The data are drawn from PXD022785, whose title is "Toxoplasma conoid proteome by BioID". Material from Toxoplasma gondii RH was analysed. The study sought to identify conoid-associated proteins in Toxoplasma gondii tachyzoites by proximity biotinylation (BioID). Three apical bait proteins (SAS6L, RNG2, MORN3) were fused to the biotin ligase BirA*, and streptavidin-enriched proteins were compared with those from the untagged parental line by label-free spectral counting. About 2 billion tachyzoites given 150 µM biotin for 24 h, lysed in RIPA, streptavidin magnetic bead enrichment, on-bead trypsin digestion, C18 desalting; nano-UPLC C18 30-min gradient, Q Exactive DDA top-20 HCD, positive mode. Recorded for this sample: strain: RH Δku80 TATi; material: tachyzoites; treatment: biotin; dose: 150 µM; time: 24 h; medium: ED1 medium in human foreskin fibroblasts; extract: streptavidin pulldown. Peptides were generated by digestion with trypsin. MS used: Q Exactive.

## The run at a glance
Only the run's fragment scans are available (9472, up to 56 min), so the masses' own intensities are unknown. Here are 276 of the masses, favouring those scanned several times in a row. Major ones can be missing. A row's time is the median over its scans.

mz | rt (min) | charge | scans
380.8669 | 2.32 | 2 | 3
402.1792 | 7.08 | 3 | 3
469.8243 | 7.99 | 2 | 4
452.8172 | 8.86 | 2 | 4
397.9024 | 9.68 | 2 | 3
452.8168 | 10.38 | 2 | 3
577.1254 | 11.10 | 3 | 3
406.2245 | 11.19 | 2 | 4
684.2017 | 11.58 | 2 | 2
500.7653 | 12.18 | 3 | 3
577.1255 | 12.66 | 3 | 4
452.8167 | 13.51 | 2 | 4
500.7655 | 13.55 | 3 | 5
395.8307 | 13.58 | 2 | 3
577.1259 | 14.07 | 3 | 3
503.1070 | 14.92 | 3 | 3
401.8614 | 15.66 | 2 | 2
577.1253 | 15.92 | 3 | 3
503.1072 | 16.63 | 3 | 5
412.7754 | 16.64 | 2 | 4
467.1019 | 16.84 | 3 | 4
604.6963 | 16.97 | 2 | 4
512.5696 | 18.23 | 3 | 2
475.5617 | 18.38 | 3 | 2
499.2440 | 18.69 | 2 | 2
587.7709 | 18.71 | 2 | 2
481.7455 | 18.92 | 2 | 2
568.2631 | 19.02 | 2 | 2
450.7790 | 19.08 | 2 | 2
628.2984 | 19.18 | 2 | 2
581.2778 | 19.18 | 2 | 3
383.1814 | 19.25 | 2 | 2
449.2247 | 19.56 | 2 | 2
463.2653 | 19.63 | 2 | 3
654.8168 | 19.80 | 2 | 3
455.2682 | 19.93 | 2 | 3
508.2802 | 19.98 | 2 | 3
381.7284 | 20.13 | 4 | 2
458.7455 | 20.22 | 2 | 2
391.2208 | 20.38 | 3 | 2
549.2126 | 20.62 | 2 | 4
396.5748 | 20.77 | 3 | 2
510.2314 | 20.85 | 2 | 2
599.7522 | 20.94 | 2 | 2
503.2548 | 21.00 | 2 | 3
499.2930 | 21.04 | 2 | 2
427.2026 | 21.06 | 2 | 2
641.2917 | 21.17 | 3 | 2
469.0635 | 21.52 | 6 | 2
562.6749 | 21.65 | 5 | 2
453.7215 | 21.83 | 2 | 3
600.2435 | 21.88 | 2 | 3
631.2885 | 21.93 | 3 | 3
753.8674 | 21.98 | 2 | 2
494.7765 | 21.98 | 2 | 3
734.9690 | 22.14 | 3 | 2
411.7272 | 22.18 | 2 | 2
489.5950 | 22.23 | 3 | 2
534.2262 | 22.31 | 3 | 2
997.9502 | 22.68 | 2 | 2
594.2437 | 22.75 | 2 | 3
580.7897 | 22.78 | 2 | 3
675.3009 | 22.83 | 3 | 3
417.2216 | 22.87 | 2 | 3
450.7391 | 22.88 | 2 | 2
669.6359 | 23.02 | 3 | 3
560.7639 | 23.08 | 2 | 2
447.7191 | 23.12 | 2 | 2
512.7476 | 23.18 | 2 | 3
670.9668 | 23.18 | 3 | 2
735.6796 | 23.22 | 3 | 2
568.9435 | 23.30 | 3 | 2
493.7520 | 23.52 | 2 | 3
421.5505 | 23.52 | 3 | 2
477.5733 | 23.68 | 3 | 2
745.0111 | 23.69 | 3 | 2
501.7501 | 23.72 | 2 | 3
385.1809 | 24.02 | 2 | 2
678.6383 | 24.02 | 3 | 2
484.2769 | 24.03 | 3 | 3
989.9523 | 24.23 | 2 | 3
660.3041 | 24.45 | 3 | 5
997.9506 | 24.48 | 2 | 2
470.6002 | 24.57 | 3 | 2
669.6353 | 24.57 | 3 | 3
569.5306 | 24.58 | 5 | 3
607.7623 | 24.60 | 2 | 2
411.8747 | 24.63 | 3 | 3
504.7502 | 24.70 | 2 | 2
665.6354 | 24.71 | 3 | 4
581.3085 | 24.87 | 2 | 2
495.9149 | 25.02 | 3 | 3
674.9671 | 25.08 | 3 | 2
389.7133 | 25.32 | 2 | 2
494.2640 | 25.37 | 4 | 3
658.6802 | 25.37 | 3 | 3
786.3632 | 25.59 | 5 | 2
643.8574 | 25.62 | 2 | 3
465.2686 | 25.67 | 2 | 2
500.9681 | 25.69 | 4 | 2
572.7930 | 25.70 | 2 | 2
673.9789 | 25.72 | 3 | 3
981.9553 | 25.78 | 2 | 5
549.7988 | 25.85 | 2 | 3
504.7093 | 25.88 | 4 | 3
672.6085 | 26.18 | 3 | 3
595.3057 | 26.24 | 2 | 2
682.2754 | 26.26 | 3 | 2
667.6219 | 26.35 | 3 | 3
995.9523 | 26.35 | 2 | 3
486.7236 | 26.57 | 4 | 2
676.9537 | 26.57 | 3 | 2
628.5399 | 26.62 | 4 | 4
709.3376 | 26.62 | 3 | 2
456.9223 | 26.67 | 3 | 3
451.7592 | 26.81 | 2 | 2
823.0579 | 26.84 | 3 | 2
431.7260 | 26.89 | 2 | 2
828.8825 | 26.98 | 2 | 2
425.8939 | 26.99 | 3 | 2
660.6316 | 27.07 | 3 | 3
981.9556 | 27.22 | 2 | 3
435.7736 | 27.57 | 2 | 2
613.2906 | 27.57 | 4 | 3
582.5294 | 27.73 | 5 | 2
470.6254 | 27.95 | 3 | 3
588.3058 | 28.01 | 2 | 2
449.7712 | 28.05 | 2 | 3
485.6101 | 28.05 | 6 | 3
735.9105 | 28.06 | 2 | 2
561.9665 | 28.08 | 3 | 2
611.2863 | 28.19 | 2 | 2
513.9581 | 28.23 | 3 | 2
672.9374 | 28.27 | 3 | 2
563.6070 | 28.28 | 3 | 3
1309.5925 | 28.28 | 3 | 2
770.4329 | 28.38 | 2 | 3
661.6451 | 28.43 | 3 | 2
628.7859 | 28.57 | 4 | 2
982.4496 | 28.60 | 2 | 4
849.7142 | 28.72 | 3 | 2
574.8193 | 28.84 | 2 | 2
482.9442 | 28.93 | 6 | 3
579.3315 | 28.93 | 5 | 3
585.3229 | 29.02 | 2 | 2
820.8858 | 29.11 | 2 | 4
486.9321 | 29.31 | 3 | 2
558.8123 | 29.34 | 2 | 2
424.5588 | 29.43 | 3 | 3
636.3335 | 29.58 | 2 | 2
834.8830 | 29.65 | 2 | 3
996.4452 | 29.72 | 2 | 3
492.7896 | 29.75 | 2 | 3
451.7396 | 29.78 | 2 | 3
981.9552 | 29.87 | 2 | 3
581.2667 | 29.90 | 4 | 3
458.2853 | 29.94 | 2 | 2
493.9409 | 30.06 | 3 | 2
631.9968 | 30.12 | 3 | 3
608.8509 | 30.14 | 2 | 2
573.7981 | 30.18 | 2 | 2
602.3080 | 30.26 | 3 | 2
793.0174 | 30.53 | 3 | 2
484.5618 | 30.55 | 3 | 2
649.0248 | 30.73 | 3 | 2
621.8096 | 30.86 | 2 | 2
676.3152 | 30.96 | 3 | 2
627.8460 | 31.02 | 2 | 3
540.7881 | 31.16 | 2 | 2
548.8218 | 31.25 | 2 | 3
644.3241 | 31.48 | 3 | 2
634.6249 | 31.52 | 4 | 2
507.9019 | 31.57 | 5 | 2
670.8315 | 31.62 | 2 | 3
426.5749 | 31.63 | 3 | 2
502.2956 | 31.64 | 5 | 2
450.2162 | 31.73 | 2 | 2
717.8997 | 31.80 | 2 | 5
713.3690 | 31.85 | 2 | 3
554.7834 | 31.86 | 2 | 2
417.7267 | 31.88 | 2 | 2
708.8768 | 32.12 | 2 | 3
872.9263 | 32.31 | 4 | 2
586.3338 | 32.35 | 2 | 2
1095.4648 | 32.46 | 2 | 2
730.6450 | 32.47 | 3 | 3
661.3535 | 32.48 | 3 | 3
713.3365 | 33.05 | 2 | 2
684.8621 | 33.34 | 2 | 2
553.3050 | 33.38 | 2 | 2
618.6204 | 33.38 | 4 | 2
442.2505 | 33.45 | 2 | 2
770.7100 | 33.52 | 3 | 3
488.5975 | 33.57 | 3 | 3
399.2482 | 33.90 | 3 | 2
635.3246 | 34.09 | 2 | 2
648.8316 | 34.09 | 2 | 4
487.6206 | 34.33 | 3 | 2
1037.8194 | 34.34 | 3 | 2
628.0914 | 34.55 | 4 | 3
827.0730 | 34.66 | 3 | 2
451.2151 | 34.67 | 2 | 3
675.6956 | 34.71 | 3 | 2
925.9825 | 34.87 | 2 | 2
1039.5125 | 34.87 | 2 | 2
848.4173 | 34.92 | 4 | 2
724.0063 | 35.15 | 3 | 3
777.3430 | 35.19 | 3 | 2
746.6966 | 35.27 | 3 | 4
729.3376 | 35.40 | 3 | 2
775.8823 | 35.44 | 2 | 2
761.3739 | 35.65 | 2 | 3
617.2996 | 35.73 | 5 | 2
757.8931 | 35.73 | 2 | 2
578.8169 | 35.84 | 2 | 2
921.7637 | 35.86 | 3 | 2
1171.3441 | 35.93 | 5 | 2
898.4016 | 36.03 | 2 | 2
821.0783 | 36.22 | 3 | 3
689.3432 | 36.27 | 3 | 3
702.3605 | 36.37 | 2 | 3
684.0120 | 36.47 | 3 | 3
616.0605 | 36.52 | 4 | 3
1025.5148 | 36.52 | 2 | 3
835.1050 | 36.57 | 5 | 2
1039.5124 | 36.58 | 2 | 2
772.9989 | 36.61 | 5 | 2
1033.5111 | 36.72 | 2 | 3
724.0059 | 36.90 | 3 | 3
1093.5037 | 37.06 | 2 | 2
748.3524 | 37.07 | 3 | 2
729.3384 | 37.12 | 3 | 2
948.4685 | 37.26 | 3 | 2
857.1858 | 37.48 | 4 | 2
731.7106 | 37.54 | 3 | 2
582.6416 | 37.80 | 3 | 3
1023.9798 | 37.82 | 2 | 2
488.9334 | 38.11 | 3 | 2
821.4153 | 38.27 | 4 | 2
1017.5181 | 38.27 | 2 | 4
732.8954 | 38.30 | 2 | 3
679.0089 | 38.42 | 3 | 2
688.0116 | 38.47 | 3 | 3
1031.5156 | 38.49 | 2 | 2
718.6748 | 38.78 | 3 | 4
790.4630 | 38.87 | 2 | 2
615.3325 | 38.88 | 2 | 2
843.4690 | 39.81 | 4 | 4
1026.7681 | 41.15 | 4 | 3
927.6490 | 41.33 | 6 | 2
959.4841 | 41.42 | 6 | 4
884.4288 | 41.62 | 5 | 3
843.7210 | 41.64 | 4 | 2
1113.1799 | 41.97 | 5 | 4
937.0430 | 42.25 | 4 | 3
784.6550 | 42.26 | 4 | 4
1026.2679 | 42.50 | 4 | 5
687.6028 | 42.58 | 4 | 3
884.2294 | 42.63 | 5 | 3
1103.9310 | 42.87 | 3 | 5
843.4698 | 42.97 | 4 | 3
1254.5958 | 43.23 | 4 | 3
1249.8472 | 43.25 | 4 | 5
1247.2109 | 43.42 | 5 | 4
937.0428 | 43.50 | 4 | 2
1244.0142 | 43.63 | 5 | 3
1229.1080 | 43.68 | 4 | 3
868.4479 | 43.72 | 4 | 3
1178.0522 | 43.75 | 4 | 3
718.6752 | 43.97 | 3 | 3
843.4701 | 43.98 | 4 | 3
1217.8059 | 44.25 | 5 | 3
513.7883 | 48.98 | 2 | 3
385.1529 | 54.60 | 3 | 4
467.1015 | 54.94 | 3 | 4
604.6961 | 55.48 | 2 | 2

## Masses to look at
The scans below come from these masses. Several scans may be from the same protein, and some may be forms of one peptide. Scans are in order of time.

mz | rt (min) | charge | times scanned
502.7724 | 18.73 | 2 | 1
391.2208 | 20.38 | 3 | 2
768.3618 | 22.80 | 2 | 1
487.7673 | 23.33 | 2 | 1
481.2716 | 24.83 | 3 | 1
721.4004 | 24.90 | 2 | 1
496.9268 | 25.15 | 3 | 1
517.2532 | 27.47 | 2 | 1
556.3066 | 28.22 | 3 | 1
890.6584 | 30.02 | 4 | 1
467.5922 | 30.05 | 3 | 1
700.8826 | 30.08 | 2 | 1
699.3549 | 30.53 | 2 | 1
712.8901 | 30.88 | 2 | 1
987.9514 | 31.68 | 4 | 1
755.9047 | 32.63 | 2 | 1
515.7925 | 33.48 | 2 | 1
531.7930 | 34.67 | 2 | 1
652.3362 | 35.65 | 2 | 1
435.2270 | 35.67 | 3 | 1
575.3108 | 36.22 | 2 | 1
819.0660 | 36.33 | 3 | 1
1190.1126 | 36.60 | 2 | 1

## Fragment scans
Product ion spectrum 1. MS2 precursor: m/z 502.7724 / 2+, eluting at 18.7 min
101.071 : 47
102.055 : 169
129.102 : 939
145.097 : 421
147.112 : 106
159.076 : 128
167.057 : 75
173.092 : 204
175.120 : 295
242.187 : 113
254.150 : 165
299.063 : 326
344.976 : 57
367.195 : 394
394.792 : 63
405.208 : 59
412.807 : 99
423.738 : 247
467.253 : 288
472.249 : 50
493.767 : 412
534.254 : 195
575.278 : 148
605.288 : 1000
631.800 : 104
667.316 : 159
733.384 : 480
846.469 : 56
Match: ASLKAETER
Confidence: very high
Other candidates: -
Source protein: Uncharacterized protein (TGRH88_074740, A0A7J6K3X5)
Peak labels:
y_1 175.12
y_3 405.21
y_4 534.25
y_5 605.29
y_6 733.38
y_6++ 367.20
y_7 846.47
y_7++ 423.74
y_8++ 467.25
b_2 159.08
b_3-H2O 254.15
parent-H2O++ 493.77
internal-LK 242.19
immonium E 102.06

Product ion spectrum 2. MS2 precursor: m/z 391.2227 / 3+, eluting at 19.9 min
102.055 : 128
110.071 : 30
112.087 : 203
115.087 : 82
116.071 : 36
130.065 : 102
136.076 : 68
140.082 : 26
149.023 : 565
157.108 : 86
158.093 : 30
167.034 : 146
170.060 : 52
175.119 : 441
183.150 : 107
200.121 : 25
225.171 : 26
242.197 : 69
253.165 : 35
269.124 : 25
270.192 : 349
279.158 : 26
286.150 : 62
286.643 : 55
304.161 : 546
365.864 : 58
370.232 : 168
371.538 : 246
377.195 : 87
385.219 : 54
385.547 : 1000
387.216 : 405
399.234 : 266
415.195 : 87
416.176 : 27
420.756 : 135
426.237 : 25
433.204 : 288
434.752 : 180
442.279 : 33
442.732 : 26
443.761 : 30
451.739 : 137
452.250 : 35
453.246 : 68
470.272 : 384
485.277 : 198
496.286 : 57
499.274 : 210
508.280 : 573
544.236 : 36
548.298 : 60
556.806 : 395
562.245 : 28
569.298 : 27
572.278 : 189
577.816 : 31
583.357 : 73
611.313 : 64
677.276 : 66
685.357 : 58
Match: RLEALREER
Confidence: very high
Other candidates: -
Source protein: Uncharacterized protein (TGRH88_074740, A0A7J6K3X5)
Peak labels:
y_1 175.12
y_2 304.16
y_3 433.20
y_6++ 387.22
y_7++ 451.74
y_8++ 508.28
b_2 270.19
b_3 399.23
b_3++ 200.12
b_4 470.27
b_5 583.36
b_6++ 370.23
b_7++ 434.75
b_8++ 499.27
y_1-H2O 157.11
y_1-NH3 158.09
y_2-H2O 286.15
y_3-H2O 415.20
y_3-NH3 416.18
y_4-NH3 572.28
y_4-NH3++ 286.64
y_5-NH3 685.36
y_7-H2O++ 442.73
b_2-NH3 253.17
b_4-NH3 453.25
b_7-NH3++ 426.24
a_2 242.20
a_4 442.28
parent-H2O+++ 385.22
parent-NH3+++ 385.55
immonium E 102.06
immonium R-NH3 112.09
Another precursor seems to contribute: RLPEDEEER (3+), giving b_4 496.29, y_4 562.25, b_5 611.31, y_5 677.28

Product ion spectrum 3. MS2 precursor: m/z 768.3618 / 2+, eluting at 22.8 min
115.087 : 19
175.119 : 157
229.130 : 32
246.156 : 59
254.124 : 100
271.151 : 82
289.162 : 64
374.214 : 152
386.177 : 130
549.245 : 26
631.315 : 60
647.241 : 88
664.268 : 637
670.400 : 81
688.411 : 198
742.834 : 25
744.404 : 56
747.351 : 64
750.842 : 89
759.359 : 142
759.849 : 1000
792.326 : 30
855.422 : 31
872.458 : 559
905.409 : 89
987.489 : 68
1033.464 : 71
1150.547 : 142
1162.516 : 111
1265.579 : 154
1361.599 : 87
Match: NRDYDQLQEQAR
Confidence: very high
Other candidates: -
Source protein: Uncharacterized protein (TGRH88_074740, A0A7J6K3X5)
Peak labels:
y_1 175.12
y_2 246.16
y_3 374.21
y_5 631.32
y_6 744.40
y_7 872.46
y_8 987.49
y_9 1150.55
y_10 1265.58
b_2 271.15
b_3 386.18
b_4 549.25
b_5 664.27
b_6 792.33
b_7 905.41
b_8 1033.46
b_9 1162.52
b_11 1361.60
y_2-NH3 229.13
b_2-NH3 254.12
b_5-NH3 647.24
parent-H2O++ 759.36
parent-NH3++ 759.85

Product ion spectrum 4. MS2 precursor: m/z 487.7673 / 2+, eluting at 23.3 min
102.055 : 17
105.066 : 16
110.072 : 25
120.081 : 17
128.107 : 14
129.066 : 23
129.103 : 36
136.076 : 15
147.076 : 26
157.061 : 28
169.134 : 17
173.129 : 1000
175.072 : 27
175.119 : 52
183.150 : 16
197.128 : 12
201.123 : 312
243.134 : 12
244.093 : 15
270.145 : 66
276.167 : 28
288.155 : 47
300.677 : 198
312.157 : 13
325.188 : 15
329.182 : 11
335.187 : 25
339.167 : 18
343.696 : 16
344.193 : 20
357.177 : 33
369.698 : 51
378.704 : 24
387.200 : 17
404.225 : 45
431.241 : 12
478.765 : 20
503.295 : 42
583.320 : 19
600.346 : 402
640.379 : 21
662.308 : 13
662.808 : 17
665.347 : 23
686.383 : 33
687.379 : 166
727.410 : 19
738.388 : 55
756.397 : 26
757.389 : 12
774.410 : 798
Match: SLSSPVQTR
Confidence: very high
Other candidates: -
Source protein: Uncharacterized protein (TGRH88_074740, A0A7J6K3X5)
Peak labels:
y_1 175.12
y_2 276.17
y_3 404.23
y_4 503.30
y_5 600.35
y_5++ 300.68
y_6 687.38
y_6++ 344.19
y_7 774.41
b_2 201.12
b_3 288.16
y_3-NH3 387.20
y_5-NH3 583.32
y_6-H2O++ 335.19
y_7-H2O 756.40
y_7-NH3 757.39
y_7-H2O++ 378.70
b_3-H2O 270.15
b_4-H2O 357.18
a_2 173.13
parent-H2O++ 478.77
internal-SS-CO 147.08
internal-SS-H2O 157.06
internal-PV-CO 169.13
internal-SS 175.07
internal-PV 197.13
internal-PVQ 325.19
internal-VQT 329.18

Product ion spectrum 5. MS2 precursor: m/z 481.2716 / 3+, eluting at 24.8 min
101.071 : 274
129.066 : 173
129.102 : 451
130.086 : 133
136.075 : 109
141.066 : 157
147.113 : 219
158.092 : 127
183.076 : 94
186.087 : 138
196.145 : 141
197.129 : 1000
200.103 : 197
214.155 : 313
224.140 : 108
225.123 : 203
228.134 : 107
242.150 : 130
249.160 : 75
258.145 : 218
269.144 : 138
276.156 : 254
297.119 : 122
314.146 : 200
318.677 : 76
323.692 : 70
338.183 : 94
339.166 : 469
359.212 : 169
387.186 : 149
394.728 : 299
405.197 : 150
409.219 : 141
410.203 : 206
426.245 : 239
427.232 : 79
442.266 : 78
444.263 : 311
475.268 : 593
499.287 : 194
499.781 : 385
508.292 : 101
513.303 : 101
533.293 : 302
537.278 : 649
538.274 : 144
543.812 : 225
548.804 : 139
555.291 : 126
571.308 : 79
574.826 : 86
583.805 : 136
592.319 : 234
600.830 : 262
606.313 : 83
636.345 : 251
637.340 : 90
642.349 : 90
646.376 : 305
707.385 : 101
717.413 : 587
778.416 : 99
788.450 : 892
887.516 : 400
Match: QLNAQVAALKEEK
Confidence: very high
Other candidates: -
Source protein: Uncharacterized protein (TGRH88_074740, A0A7J6K3X5)
Peak labels:
y_1 147.11
y_2 276.16
y_3 405.20
y_4 533.29
y_5 646.38
y_5++ 323.69
y_6 717.41
y_6++ 359.21
y_7 788.45
y_7++ 394.73
y_8 887.52
y_8++ 444.26
y_9++ 508.29
y_10++ 543.81
y_11++ 600.83
b_2 242.15
b_4 427.23
b_5 555.29
y_1-H2O 129.10
y_1-NH3 130.09
y_2-H2O 258.15
y_3-H2O 387.19
y_9-H2O++ 499.29
y_9-NH3++ 499.78
y_11-NH3++ 592.32
b_2-H2O 224.14
b_2-NH3 225.12
b_3-H2O 338.18
b_3-NH3 339.17
b_4-H2O 409.22
b_4-NH3 410.20
b_5-H2O 537.28
b_6-H2O 636.35
b_7-H2O 707.39
b_8-H2O 778.42
b_11-H2O++ 574.83
a_1 101.07
a_2 214.16
parent-H2O+++ 475.27
internal-NA-CO 158.09
internal-NA 186.09
internal-AQ 200.10
internal-LN 228.13
internal-NAQ 314.15
internal-ALKE 442.27

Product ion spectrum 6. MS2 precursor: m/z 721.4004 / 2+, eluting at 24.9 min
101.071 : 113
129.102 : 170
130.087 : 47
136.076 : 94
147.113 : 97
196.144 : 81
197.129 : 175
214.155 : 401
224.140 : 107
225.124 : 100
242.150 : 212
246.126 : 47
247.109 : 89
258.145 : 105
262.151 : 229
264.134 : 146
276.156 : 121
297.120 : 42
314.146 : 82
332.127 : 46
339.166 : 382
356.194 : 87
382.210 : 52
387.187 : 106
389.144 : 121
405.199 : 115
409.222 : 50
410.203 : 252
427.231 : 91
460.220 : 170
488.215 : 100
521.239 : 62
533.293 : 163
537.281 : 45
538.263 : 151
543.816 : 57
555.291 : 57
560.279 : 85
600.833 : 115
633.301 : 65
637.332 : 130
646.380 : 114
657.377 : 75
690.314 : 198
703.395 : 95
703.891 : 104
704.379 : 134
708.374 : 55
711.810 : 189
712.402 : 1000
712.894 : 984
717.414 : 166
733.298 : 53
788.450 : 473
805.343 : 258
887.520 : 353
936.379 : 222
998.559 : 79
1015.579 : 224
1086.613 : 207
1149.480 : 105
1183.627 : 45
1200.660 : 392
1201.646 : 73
Same neutral mass as scan 5, in a different charge state and at about the same time. Shared peaks include that scan's y_3, y_4, y_5, y_6, y_7, y_8, y_10++ and y_11++.
Match: QLNAQVAALKEEK
Confidence: very high
Other candidates: -
Source protein: Uncharacterized protein (TGRH88_074740, A0A7J6K3X5)
Peak labels:
y_1 147.11
y_2 276.16
y_3 405.20
y_4 533.29
y_5 646.38
y_6 717.41
y_7 788.45
y_8 887.52
y_9 1015.58
y_10 1086.61
y_10++ 543.82
y_11 1200.66
y_11++ 600.83
y_12++ 657.38
b_2 242.15
b_3 356.19
b_4 427.23
b_5 555.29
y_1-H2O 129.10
y_1-NH3 130.09
y_2-H2O 258.15
y_3-H2O 387.19
y_9-NH3 998.56
y_11-NH3 1183.63
b_2-H2O 224.14
b_2-NH3 225.12
b_3-NH3 339.17
b_4-H2O 409.22
b_4-NH3 410.20
b_5-H2O 537.28
b_5-NH3 538.26
b_6-NH3 637.33
b_7-NH3 708.37
a_1 101.07
a_2 214.16
parent-H2O++ 712.40
parent-NH3++ 712.89
internal-NAQ 314.15

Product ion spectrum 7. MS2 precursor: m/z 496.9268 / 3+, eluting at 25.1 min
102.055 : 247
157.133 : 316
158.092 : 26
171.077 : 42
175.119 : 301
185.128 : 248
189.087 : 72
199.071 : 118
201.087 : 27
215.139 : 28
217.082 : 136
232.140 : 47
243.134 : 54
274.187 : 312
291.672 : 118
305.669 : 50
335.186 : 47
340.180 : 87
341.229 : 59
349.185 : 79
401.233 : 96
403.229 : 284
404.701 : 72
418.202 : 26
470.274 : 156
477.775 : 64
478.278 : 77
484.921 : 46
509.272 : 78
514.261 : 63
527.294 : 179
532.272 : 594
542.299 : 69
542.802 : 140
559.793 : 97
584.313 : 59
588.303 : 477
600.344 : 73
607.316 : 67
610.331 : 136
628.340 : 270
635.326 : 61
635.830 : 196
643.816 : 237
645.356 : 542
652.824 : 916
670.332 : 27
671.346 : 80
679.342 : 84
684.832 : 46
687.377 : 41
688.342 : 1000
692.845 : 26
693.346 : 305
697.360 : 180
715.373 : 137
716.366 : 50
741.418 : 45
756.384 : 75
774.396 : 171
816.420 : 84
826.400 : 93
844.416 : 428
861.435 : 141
Match: RIAEGTSELEEVR
Confidence: very high
Other candidates: -
Source protein: Uncharacterized protein (TGRH88_074740, A0A7J6K3X5)
Peak labels:
y_1 175.12
y_2 274.19
y_3 403.23
y_4 532.27
y_5 645.36
y_6 774.40
y_7 861.44
b_3 341.23
b_4 470.27
b_5 527.29
b_6 628.34
b_7 715.37
b_8 844.42
y_1-NH3 158.09
y_4-H2O 514.26
y_6-H2O 756.38
b_6-H2O 610.33
b_6-H2O++ 305.67
b_7-H2O 697.36
b_7-H2O++ 349.19
b_8-H2O 826.40
a_6 600.34
a_7 687.38
a_8 816.42
internal-IA-CO 157.13
internal-TS-H2O 171.08
internal-IA 185.13
internal-TS 189.09
internal-SE-H2O 199.07
internal-AE 201.09
internal-EL-CO 215.14
internal-SE 217.08
internal-EL 243.13
immonium E 102.06

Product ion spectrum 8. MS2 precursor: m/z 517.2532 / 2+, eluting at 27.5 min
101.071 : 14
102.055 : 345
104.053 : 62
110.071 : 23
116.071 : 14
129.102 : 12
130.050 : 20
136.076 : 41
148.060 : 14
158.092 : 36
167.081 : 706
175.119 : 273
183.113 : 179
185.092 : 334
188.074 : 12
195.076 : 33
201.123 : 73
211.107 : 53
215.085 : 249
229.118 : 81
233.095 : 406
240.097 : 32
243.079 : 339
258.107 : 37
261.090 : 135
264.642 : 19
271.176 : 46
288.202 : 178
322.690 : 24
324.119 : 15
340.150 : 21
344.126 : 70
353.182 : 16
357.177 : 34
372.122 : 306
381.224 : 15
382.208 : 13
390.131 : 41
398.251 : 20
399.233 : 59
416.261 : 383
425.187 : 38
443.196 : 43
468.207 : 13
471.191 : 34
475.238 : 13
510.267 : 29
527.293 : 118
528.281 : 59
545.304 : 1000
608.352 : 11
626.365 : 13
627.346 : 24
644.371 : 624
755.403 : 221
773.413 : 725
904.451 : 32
Match: EMEVEQLR
Confidence: very high
Other candidates: -
Source protein: Uncharacterized protein (TGRH88_074740, A0A7J6K3X5)
Peak labels:
y_1 175.12
y_2 288.20
y_3 416.26
y_4 545.30
y_5 644.37
y_5++ 322.69
y_6 773.41
y_7 904.45
b_2 261.09
b_3 390.13
y_1-NH3 158.09
y_2-NH3 271.18
y_3-H2O 398.25
y_3-NH3 399.23
y_4-H2O 527.29
y_4-NH3 528.28
y_4-NH3++ 264.64
y_5-H2O 626.37
y_5-NH3 627.35
y_6-H2O 755.40
b_2-H2O 243.08
b_3-H2O 372.12
b_4-H2O 471.19
a_1 102.06
a_2 233.10
internal-EV-CO 201.12
internal-EV-H2O 211.11
internal-EV 229.12
internal-EQ-H2O 240.10
internal-EQ 258.11
internal-VEQ 357.18
immonium Q 101.07
immonium M 104.05

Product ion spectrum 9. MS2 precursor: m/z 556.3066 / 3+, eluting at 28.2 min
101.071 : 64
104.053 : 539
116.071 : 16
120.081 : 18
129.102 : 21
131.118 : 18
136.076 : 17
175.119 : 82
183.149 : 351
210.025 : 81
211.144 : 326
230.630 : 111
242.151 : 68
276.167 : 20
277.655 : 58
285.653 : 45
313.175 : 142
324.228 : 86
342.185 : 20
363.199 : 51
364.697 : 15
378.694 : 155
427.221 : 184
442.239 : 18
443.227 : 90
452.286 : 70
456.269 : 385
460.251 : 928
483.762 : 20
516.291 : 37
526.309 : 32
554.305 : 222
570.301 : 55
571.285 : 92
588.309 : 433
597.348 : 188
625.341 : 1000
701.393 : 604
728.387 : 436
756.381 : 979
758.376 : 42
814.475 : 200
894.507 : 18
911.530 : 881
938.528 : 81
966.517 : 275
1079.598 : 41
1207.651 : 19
Match: RPASAAAMPLLQPSTR
Confidence: very high
Other candidates: -
Source protein: Uncharacterized protein (TGRH88_074740, A0A7J6K3X5)
Peak labels:
y_1 175.12
y_2 276.17
y_3 363.20
y_4 460.25
y_4++ 230.63
y_5 588.31
y_6 701.39
y_7 814.48
y_8 911.53
y_8++ 456.27
b_6 554.31
b_6++ 277.66
b_7 625.34
b_7++ 313.18
b_8 756.38
b_8++ 378.69
b_9++ 427.22
b_10 966.52
b_10++ 483.76
b_11 1079.60
b_12 1207.65
y_4-H2O 442.24
y_4-NH3 443.23
y_5-H2O 570.30
y_5-NH3 571.29
y_5-H2O++ 285.65
y_8-NH3 894.51
a_6 526.31
a_7 597.35
a_8 728.39
a_10 938.53
internal-PL-CO 183.15
internal-PL 211.14
internal-LQ 242.15
internal-PLL 324.23
internal-MPL 342.19
internal-PLLQ 452.29
immonium Q 101.07
immonium M 104.05

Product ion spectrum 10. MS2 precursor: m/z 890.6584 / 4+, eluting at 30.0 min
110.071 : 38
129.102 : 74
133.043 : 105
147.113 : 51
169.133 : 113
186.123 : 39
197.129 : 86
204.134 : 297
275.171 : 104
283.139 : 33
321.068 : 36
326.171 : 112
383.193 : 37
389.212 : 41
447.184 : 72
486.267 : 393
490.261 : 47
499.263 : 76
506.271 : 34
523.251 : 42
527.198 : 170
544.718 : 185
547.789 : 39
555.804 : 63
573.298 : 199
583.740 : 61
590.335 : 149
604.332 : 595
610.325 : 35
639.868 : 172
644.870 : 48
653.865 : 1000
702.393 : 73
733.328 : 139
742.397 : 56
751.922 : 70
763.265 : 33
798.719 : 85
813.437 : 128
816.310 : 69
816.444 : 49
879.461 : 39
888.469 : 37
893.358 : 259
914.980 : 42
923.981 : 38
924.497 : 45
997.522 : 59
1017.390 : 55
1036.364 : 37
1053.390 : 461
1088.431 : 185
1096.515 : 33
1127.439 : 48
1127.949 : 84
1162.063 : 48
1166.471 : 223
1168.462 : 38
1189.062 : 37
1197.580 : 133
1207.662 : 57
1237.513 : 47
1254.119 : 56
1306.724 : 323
Match: PVHASLHAPSPLVPVEGSAC(cam)DSNALC(cam)C(cam)C(cam)SPNAGK
Confidence: very high
Other candidates: -
Source protein: Uncharacterized protein (TGRH88_074740, A0A7J6K3X5)
Peak labels:
y_1 147.11
y_2 204.13
y_3 275.17
y_4 389.21
y_5 486.27
y_6 573.30
y_7 733.33
y_8 893.36
y_8++ 447.18
y_9 1053.39
y_9++ 527.20
y_10 1166.47
y_10++ 583.74
y_11 1237.51
b_2 197.13
b_7 742.40
b_8 813.44
b_10 997.52
b_10++ 499.26
b_11++ 547.79
b_12 1207.66
b_12++ 604.33
b_13 1306.72
b_13++ 653.87
b_14++ 702.39
b_15++ 751.92
b_16++ 816.44
b_18++ 888.47
b_23++ 1162.06
b_24++ 1197.58
b_24+++ 798.72
b_25++ 1254.12
y_1-H2O 129.10
y_2-H2O 186.12
y_9-NH3 1036.36
y_22-NH3++ 1168.46
b_10-H2O++ 490.26
b_18-H2O++ 879.46
b_19-H2O++ 914.98
b_24-NH3++ 1189.06
a_2 169.13
internal-PNA 283.14
internal-C(cam)C(cam) 321.07
internal-PVE 326.17
internal-PVEG 383.19
immonium H 110.07
immonium C(cam) 133.04

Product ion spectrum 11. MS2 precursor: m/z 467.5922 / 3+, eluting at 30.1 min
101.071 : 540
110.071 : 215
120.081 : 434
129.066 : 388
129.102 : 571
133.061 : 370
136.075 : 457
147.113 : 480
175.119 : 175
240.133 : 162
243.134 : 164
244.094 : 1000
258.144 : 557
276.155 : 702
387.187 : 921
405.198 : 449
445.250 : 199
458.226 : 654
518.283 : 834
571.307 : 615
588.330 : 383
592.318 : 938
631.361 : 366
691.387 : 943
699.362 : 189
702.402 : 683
Match: KEAELQALIEEK
Confidence: very high
Other candidates: -
Source protein: Uncharacterized protein (TGRH88_074740, A0A7J6K3X5)
Peak labels:
y_1 147.11
y_2 276.16
y_3 405.20
y_4 518.28
y_5 631.36
y_6 702.40
b_2 258.14
b_4 458.23
b_5 571.31
b_6 699.36
y_1-H2O 129.10
y_3-H2O 387.19
b_2-H2O 240.13
internal-EL 243.13
immonium Q 101.07

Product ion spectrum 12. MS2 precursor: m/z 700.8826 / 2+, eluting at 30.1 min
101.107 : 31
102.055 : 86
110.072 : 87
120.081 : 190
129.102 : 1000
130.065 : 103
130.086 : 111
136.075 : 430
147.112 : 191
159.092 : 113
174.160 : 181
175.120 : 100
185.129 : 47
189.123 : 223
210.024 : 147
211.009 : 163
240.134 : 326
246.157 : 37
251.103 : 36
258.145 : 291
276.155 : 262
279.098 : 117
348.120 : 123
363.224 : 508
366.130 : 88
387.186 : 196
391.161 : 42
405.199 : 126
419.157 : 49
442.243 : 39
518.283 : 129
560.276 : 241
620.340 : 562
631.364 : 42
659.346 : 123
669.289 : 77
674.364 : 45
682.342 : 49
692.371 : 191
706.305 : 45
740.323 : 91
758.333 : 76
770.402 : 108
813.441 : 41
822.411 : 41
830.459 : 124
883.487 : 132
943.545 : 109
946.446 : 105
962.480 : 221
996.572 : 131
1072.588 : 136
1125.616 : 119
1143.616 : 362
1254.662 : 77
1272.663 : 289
Same neutral mass as scan 11, in a different charge state and at about the same time. The peaks in common include that scan's b_2, y_1, y_2, y_3, y_4 and y_5.
Match: KEAELQALIEEK
Confidence: very high
Other candidates: -
Source protein: Uncharacterized protein (TGRH88_074740, A0A7J6K3X5)
Peak labels:
y_1 147.11
y_2 276.16
y_3 405.20
y_4 518.28
y_5 631.36
y_7 830.46
y_8 943.55
y_9 1072.59
y_10 1143.62
y_11 1272.66
b_2 258.15
b_7 770.40
b_8 883.49
b_8++ 442.24
b_9 996.57
b_10 1125.62
b_11 1254.66
y_1-H2O 129.10
y_1-NH3 130.09
y_3-H2O 387.19
y_7-NH3 813.44
b_2-H2O 240.13
b_6-NH3 682.34
a_1 101.11
parent-NH3++ 692.37
immonium E 102.06

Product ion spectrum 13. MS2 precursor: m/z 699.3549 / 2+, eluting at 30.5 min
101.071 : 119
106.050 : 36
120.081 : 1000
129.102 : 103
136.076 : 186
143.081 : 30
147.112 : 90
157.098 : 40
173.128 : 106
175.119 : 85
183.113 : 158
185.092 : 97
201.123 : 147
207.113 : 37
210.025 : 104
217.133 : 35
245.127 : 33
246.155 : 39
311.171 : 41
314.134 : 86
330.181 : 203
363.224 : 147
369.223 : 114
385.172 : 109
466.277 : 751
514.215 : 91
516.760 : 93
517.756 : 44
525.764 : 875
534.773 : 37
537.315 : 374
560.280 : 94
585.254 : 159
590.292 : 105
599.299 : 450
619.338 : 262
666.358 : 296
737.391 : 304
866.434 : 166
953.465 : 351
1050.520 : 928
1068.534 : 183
Match: LSFPSEAEAPPPR
Confidence: very high
Other candidates: -
Source protein: Uncharacterized protein (TGRH88_074740, A0A7J6K3X5)
Peak labels:
y_1 175.12
y_3 369.22
y_4 466.28
y_5 537.32
y_6 666.36
y_7 737.39
y_8 866.43
y_9 953.47
y_10 1050.52
y_10++ 525.76
y_11++ 599.30
b_2 201.12
y_10-H2O++ 516.76
y_11-H2O++ 590.29
b_2-H2O 183.11
b_3-H2O 330.18
a_2 173.13
internal-PS-CO 157.10
internal-PS 185.09
internal-FP-CO 217.13
internal-FP 245.13
internal-PSE 314.13
internal-PSEA 385.17
internal-PSEAE 514.22
internal-PSEAEA 585.25
immonium F 120.08

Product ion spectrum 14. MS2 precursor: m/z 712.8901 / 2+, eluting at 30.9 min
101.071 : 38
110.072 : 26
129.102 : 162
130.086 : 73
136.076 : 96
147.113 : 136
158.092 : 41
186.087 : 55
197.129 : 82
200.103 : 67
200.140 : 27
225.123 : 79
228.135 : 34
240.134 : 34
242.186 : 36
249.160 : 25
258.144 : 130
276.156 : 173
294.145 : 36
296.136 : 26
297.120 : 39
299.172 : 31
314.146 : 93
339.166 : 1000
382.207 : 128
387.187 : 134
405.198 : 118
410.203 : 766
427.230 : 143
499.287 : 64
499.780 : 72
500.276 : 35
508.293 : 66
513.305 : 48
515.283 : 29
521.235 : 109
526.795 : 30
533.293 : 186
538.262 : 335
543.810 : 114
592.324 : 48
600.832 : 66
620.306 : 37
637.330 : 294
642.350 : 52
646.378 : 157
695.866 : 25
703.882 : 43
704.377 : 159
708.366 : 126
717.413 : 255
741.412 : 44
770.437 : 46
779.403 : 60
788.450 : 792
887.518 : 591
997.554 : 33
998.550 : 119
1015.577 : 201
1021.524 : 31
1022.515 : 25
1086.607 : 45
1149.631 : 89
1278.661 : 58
Relative to scan 6, the neutral mass is about 17.02 Da lighter. Recurring here: scan 6's y_5, y_6, y_7, y_8, y_9, y_10, y_10++ and y_11++. Moved by the same mass: scan 6's b_2 to 225.12, b_3 to 339.17, b_4 to 410.20, b_5 to 538.26.
Match: (pyro)-QLNAQVAALKEEK
Confidence: very high
Other candidates: -
Source protein: Uncharacterized protein (TGRH88_074740, A0A7J6K3X5)
Peak labels:
y_1 147.11
y_2 276.16
y_3 405.20
y_4 533.29
y_5 646.38
y_6 717.41
y_7 788.45
y_8 887.52
y_9 1015.58
y_9++ 508.29
y_10 1086.61
y_10++ 543.81
y_11++ 600.83
b_2 225.12
b_3 339.17
b_4 410.20
b_5 538.26
b_6 637.33
b_7 708.37
b_8 779.40
b_11 1149.63
b_12 1278.66
y_1-H2O 129.10
y_1-NH3 130.09
y_2-H2O 258.14
y_3-H2O 387.19
y_4-H2O 515.28
y_7-H2O 770.44
y_9-NH3 998.55
y_9-H2O++ 499.29
y_9-NH3++ 499.78
y_11-NH3++ 592.32
b_5-NH3 521.24
b_6-NH3 620.31
a_2 197.13
a_4 382.21
parent-H2O++ 703.88
parent-NH3++ 704.38
internal-NA-CO 158.09
internal-NA 186.09
internal-AQ 200.10
internal-LN-CO 200.14
internal-LN 228.14
internal-LK 242.19
internal-LNA 299.17
internal-NAQ 314.15
internal-LNAQ 427.23
immonium Q 101.07

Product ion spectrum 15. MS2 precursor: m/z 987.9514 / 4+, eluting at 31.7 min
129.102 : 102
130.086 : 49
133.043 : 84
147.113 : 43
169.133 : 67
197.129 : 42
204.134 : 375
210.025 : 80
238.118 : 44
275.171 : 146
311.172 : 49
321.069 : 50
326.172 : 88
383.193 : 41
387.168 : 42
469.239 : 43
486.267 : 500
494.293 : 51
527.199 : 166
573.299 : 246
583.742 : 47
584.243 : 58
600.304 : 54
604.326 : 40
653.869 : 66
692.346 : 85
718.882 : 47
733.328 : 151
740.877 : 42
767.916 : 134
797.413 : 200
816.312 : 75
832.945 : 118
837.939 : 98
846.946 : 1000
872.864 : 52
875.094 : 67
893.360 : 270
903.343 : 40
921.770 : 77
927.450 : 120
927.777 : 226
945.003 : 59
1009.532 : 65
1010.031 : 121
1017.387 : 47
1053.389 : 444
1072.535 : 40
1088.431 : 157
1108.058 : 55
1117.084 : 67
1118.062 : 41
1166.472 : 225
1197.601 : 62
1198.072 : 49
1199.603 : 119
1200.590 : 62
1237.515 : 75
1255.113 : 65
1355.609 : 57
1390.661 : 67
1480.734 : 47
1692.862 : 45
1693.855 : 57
Match: ASPMPVHASLHAPSPLVPVEGSAC(cam)DSNALC(cam)C(cam)C(cam)SPNAGK isolated at M+3
Confidence: very high
Other candidates: -
Source protein: Uncharacterized protein (TGRH88_074740, A0A7J6K3X5)
Peak labels:
y_1 147.11
y_2 204.13
y_3 275.17
y_5 486.27
y_6 573.30
y_7 733.33
y_8 893.36
y_9 1053.39
y_9++ 527.20
y_10 1166.47
y_10++ 583.74
y_11 1237.52
b_4 387.17
b_12 1199.60
b_12++ 600.30
b_14++ 692.35
b_15 1480.73
b_15++ 740.88
b_16++ 797.41
b_17++ 846.95
b_19++ 945.00
b_20++ 1009.53
b_23++ 1117.08
b_28++ 1390.66
b_28+++ 927.45
y_1-H2O 129.10
y_1-NH3 130.09
y_5-NH3 469.24
b_3-H2O 238.12
b_17-H2O++ 837.94
internal-PV-CO 169.13
internal-PV 197.13
internal-C(cam)C(cam) 321.07
internal-PVE 326.17
internal-PVEG 383.19
immonium C(cam) 133.04
y_10++ 13C 584.24
b_28+++ 13C 927.78
b_20++ 13C 1010.03

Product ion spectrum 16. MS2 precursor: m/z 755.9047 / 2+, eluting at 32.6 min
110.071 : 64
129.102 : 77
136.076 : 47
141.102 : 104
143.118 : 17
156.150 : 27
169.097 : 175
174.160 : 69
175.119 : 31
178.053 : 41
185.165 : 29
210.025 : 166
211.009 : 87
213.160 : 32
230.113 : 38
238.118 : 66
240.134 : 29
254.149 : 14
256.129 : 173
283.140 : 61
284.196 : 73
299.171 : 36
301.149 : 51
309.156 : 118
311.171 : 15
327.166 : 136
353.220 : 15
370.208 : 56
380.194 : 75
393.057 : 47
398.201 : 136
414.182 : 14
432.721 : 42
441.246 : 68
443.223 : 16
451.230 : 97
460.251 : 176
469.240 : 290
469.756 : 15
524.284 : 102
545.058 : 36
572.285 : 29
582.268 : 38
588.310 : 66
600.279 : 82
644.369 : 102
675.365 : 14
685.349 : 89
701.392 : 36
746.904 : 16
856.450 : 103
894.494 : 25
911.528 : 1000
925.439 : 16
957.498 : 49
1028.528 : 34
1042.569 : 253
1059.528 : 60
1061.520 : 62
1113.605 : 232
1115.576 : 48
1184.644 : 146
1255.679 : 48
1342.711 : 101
Compared with scan 9, this peptide measures about 156.10 Da lighter. The peaks in common include scan 9's y_1, y_4, y_5, y_6 and y_8. Shifted by that mass: scan 9's b_6 to 398.20 (b_5 here), b_7 to 469.24 (b_6 here), b_8 to 600.28 (b_7 here).
Match: PASAAAMPLLQPSTR
Confidence: very high
Other candidates: -
Source protein: Uncharacterized protein (TGRH88_074740, A0A7J6K3X5)
Peak labels:
y_1 175.12
y_4 460.25
y_5 588.31
y_6 701.39
y_8 911.53
y_9 1042.57
y_10 1113.61
y_11 1184.64
y_12 1255.68
y_13 1342.71
b_2 169.10
b_3 256.13
b_4 327.17
b_5 398.20
b_6 469.24
b_7 600.28
y_4-NH3 443.22
y_8-NH3 894.49
b_3-H2O 238.12
b_4-H2O 309.16
b_5-H2O 380.19
b_6-H2O 451.23
b_7-H2O 582.27
a_2 141.10
a_4 299.17
a_5 370.21
a_6 441.25
a_7 572.29
parent-H2O++ 746.90
internal-ASA 230.11
internal-ASAA 301.15

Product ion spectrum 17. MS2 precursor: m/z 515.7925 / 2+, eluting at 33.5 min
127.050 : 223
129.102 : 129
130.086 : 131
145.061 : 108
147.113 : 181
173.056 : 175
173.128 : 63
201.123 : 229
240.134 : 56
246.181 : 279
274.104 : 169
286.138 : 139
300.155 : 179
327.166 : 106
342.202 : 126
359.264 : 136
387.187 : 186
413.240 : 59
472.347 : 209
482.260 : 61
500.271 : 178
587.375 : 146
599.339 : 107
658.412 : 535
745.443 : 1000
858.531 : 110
Match: GDLSADLLVK
Confidence: very high
Other candidates: -
Source protein: Uncharacterized protein (TGRH88_074740, A0A7J6K3X5)
Peak labels:
y_1 147.11
y_2 246.18
y_3 359.26
y_4 472.35
y_5 587.38
y_6 658.41
y_7 745.44
y_8 858.53
b_2 173.06
b_3 286.14
y_1-H2O 129.10
y_1-NH3 130.09
a_2 145.06
internal-LS-CO 173.13
internal-LS 201.12
internal-SAD 274.10
internal-ADL 300.16
internal-DLL 342.20
internal-DLSA 387.19
internal-ADLL 413.24

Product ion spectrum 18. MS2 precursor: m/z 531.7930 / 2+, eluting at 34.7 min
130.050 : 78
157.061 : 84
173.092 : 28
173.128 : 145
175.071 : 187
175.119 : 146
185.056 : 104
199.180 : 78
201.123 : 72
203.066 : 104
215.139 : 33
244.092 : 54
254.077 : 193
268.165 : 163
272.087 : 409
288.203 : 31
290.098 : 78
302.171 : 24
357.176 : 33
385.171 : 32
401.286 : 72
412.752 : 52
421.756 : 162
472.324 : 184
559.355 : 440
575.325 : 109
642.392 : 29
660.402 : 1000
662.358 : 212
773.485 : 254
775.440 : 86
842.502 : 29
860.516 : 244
Match: DSSLTSALLR
Confidence: very high
Other candidates: -
Source protein: Uncharacterized protein (TGRH88_074740, A0A7J6K3X5)
Peak labels:
y_1 175.12
y_2 288.20
y_3 401.29
y_4 472.32
y_5 559.36
y_6 660.40
y_7 773.49
y_8 860.52
b_2 203.07
b_3 290.10
y_6-H2O 642.39
y_8-H2O 842.50
y_8-H2O++ 421.76
b_2-H2O 185.06
b_3-H2O 272.09
b_4-H2O 385.17
a_2 175.07
internal-SL-CO 173.13
internal-SL 201.12
internal-LT 215.14
internal-SLT 302.17

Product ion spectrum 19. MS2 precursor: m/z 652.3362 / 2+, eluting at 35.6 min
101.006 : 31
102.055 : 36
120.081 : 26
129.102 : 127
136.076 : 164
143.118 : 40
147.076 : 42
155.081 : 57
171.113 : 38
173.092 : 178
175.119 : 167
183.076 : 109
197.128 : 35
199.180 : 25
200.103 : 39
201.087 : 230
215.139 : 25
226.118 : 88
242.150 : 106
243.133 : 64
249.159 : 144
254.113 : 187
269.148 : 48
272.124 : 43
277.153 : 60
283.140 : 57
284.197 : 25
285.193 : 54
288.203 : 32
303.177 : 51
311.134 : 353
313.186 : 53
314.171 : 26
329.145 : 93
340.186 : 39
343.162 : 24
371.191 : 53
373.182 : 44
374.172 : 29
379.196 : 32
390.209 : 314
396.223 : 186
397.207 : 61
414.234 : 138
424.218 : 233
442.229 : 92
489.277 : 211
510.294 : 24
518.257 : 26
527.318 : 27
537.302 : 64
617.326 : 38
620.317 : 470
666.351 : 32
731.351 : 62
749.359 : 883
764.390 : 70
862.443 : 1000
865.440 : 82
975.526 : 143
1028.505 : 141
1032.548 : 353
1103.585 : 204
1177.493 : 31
Match: EAAGLLEMVSQR
Confidence: very high
Other candidates: -
Source protein: Uncharacterized protein (TGRH88_074740, A0A7J6K3X5)
Peak labels:
y_1 175.12
y_2 303.18
y_3 390.21
y_4 489.28
y_5 620.32
y_6 749.36
y_7 862.44
y_8 975.53
y_9 1032.55
y_10 1103.59
b_2 201.09
b_3 272.12
b_4 329.15
b_5 442.23
y_3-NH3 373.18
y_6-H2O 731.35
b_2-H2O 183.08
b_3-H2O 254.11
b_4-H2O 311.13
b_5-H2O 424.22
b_6-H2O 537.30
b_7-H2O 666.35
a_1 102.06
a_2 173.09
a_5 414.23
internal-GL-CO 143.12
internal-GL 171.11
internal-AAG 200.10
internal-LE-CO 215.14
internal-AGL 242.15
internal-LE 243.13
internal-GLL 284.20
internal-AAGL 313.19
internal-LEM 374.17
Another precursor seems to contribute: YLYTFVVEDR (2+), giving b_2 277.15, y_4 518.26, y_5 617.33, y_6 764.39, y_7 865.44, y_8 1028.51

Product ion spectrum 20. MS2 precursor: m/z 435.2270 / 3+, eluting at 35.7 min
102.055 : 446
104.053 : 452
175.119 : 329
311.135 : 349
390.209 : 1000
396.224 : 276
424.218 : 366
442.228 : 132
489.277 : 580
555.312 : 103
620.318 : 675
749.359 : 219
Same neutral mass as scan 19, in a different charge state and at about the same time. The peaks in common include that scan's b_5, y_1, y_3, y_4, y_5 and y_6.
Match: EAAGLLEMVSQR
Confidence: very high
Other candidates: -
Source protein: Uncharacterized protein (TGRH88_074740, A0A7J6K3X5)
Peak labels:
y_1 175.12
y_3 390.21
y_4 489.28
y_5 620.32
y_6 749.36
b_5 442.23
b_6 555.31
b_4-H2O 311.14
b_5-H2O 424.22
a_1 102.06
immonium M 104.05

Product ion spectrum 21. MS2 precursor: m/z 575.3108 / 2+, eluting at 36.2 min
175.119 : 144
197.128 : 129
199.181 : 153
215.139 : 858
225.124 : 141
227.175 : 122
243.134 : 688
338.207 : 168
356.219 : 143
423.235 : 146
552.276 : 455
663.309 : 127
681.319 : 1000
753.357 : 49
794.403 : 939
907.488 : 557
Match: ELLLEETFR
Confidence: very high
Other candidates: -
Source protein: Uncharacterized protein (TGRH88_074740, A0A7J6K3X5)
Peak labels:
y_1 175.12
y_3 423.24
y_4 552.28
y_5 681.32
y_6 794.40
y_7 907.49
b_2 243.13
b_3 356.22
y_5-H2O 663.31
b_2-H2O 225.12
b_3-H2O 338.21
a_2 215.14
internal-LL-CO 199.18
internal-LL 227.18

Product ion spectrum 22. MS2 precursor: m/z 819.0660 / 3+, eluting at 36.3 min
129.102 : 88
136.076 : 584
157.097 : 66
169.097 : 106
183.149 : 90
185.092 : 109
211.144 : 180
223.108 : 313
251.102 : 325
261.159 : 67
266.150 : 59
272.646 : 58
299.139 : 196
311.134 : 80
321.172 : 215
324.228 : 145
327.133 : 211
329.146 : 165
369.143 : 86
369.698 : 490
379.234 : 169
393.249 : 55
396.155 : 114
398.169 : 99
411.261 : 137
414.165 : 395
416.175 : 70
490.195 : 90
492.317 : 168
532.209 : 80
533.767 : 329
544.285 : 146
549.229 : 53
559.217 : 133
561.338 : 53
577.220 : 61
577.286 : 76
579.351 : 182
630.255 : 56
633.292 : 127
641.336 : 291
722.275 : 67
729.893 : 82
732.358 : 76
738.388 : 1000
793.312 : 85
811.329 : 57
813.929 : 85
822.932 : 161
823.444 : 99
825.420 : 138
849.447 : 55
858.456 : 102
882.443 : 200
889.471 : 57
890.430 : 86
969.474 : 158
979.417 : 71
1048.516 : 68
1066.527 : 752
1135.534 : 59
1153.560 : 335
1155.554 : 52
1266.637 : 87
Match: SYYYYAPAPLLSPSGSPPPAGGSR
Confidence: very high
Other candidates: -
Source protein: Uncharacterized protein (TGRH88_074740, A0A7J6K3X5)
Peak labels:
y_6 544.29
y_6++ 272.65
y_7 641.34
y_7++ 321.17
y_8 738.39
y_8++ 369.70
y_9 825.42
y_10 882.44
y_11 969.47
y_12 1066.53
y_12++ 533.77
y_13 1153.56
y_13++ 577.29
y_14 1266.64
y_18++ 822.93
y_19++ 858.46
b_2 251.10
b_3 414.17
b_6 811.33
b_8 979.42
y_12-H2O 1048.52
y_16-H2O++ 729.89
y_18-H2O++ 813.93
y_19-H2O++ 849.45
b_3-H2O 396.16
b_4-H2O 559.22
b_5-H2O 722.28
b_6-H2O 793.31
a_2 223.11
internal-SP-CO 157.10
internal-AP 169.10
internal-PL-CO 183.15
internal-SP 185.09
internal-PL 211.14
internal-PAP 266.15
internal-YY-CO 299.14
internal-PLL 324.23
internal-YY 327.13
internal-SPSG 329.15
internal-PAPL 379.23
internal-YYA 398.17
internal-PLLS 411.26
internal-YYY 490.20
internal-PAPLL 492.32
internal-PAPLLS 579.35
immonium Y 136.08

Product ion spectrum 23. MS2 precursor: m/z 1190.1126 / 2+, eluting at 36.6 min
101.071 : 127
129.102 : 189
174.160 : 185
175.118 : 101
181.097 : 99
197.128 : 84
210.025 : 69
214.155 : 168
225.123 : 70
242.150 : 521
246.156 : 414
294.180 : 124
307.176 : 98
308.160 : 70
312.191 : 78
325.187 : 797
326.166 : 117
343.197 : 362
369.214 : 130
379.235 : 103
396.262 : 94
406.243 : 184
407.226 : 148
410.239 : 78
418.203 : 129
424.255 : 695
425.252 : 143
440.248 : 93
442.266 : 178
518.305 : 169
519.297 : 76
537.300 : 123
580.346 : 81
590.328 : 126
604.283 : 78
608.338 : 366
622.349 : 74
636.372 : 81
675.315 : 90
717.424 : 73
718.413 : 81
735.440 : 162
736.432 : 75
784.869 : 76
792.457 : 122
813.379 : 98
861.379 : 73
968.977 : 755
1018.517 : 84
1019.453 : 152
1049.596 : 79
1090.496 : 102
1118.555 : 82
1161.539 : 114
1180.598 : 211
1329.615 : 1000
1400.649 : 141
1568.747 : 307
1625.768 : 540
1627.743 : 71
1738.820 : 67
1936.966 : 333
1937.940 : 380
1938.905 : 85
Match: QLTVPTLGPAAPAAAGTGEAWGDAR isolated at M+1
Confidence: very high
Other candidates: -
Source protein: Uncharacterized protein (TGRH88_074740, A0A7J6K3X5)
Peak labels:
y_1 175.12
y_2 246.16
y_4 418.20
y_5 604.28
y_6 675.32
y_8 861.38
y_10 1019.45
y_11 1090.50
y_12 1161.54
y_14 1329.62
y_15 1400.65
y_17 1568.75
y_17++ 784.87
y_18 1625.77
y_18++ 813.38
y_19 1738.82
y_21 1936.97
y_21++ 968.98
y_22++ 1018.52
b_2 242.15
b_3 343.20
b_4 442.27
b_11 1049.60
b_2-NH3 225.12
b_3-H2O 325.19
b_3-NH3 326.17
b_4-H2O 424.26
b_6-H2O 622.35
b_7-H2O 735.44
b_7-NH3 736.43
b_8-H2O 792.46
a_1 101.07
a_2 214.16
parent-H2O++ 1180.60
internal-VP 197.13
internal-PTL-H2O 294.18
internal-PTL 312.19
internal-PTLG 369.21
internal-PTLGPA 537.30

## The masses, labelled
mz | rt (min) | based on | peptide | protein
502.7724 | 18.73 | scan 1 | ASLKAETER | Uncharacterized protein (A0A7J6K3X5)
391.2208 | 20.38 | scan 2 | RLEALREER | Uncharacterized protein (A0A7J6K3X5)
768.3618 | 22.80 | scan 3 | NRDYDQLQEQAR | Uncharacterized protein (A0A7J6K3X5)
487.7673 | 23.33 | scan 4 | SLSSPVQTR | Uncharacterized protein (A0A7J6K3X5)
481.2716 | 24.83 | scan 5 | QLNAQVAALKEEK | Uncharacterized protein (A0A7J6K3X5)
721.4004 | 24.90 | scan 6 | QLNAQVAALKEEK | Uncharacterized protein (A0A7J6K3X5)
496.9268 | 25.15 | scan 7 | RIAEGTSELEEVR | Uncharacterized protein (A0A7J6K3X5)
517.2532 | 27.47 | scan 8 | EMEVEQLR | Uncharacterized protein (A0A7J6K3X5)
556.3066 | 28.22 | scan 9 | RPASAAAMPLLQPSTR | Uncharacterized protein (A0A7J6K3X5)
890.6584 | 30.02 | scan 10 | PVHASLHAPSPLVPVEGSAC(cam)DSNALC(cam)C(cam)C(cam)SPNAGK | Uncharacterized protein (A0A7J6K3X5)
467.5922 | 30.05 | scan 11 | KEAELQALIEEK | Uncharacterized protein (A0A7J6K3X5)
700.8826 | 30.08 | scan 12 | KEAELQALIEEK | Uncharacterized protein (A0A7J6K3X5)
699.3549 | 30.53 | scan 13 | LSFPSEAEAPPPR | Uncharacterized protein (A0A7J6K3X5)
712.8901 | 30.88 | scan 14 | (pyro)-QLNAQVAALKEEK | Uncharacterized protein (A0A7J6K3X5)
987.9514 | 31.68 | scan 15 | ASPMPVHASLHAPSPLVPVEGSAC(cam)DSNALC(cam)C(cam)C(cam)SPNAGK isolated at M+3 | Uncharacterized protein (A0A7J6K3X5)
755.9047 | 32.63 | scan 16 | PASAAAMPLLQPSTR | Uncharacterized protein (A0A7J6K3X5)
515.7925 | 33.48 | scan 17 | GDLSADLLVK | Uncharacterized protein (A0A7J6K3X5)
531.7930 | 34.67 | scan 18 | DSSLTSALLR | Uncharacterized protein (A0A7J6K3X5)
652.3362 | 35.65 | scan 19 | EAAGLLEMVSQR | Uncharacterized protein (A0A7J6K3X5)
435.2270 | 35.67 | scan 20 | EAAGLLEMVSQR | Uncharacterized protein (A0A7J6K3X5)
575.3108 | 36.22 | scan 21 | ELLLEETFR | Uncharacterized protein (A0A7J6K3X5)
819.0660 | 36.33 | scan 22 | SYYYYAPAPLLSPSGSPPPAGGSR | Uncharacterized protein (A0A7J6K3X5)
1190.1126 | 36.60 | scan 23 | QLTVPTLGPAAPAAAGTGEAWGDAR isolated at M+1 | Uncharacterized protein (A0A7J6K3X5)

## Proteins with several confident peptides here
- Scans 1, 2, 3, 4, 5, 6, 7, 8, 9, 10, 11, 12, 13, 14, 15, 16, 17, 18, 19, 20, 21, 22 and 23: 19 peptides of Uncharacterized protein (TGRH88_074740, A0A7J6K3X5). These scans cover residues 129-141, 180-188, 194-271, 315-339, 351-372, 387-399, 409-416, 427-436, 477-485, 538-550, 554-562, 570-581 and 596-616 of its 949 residues.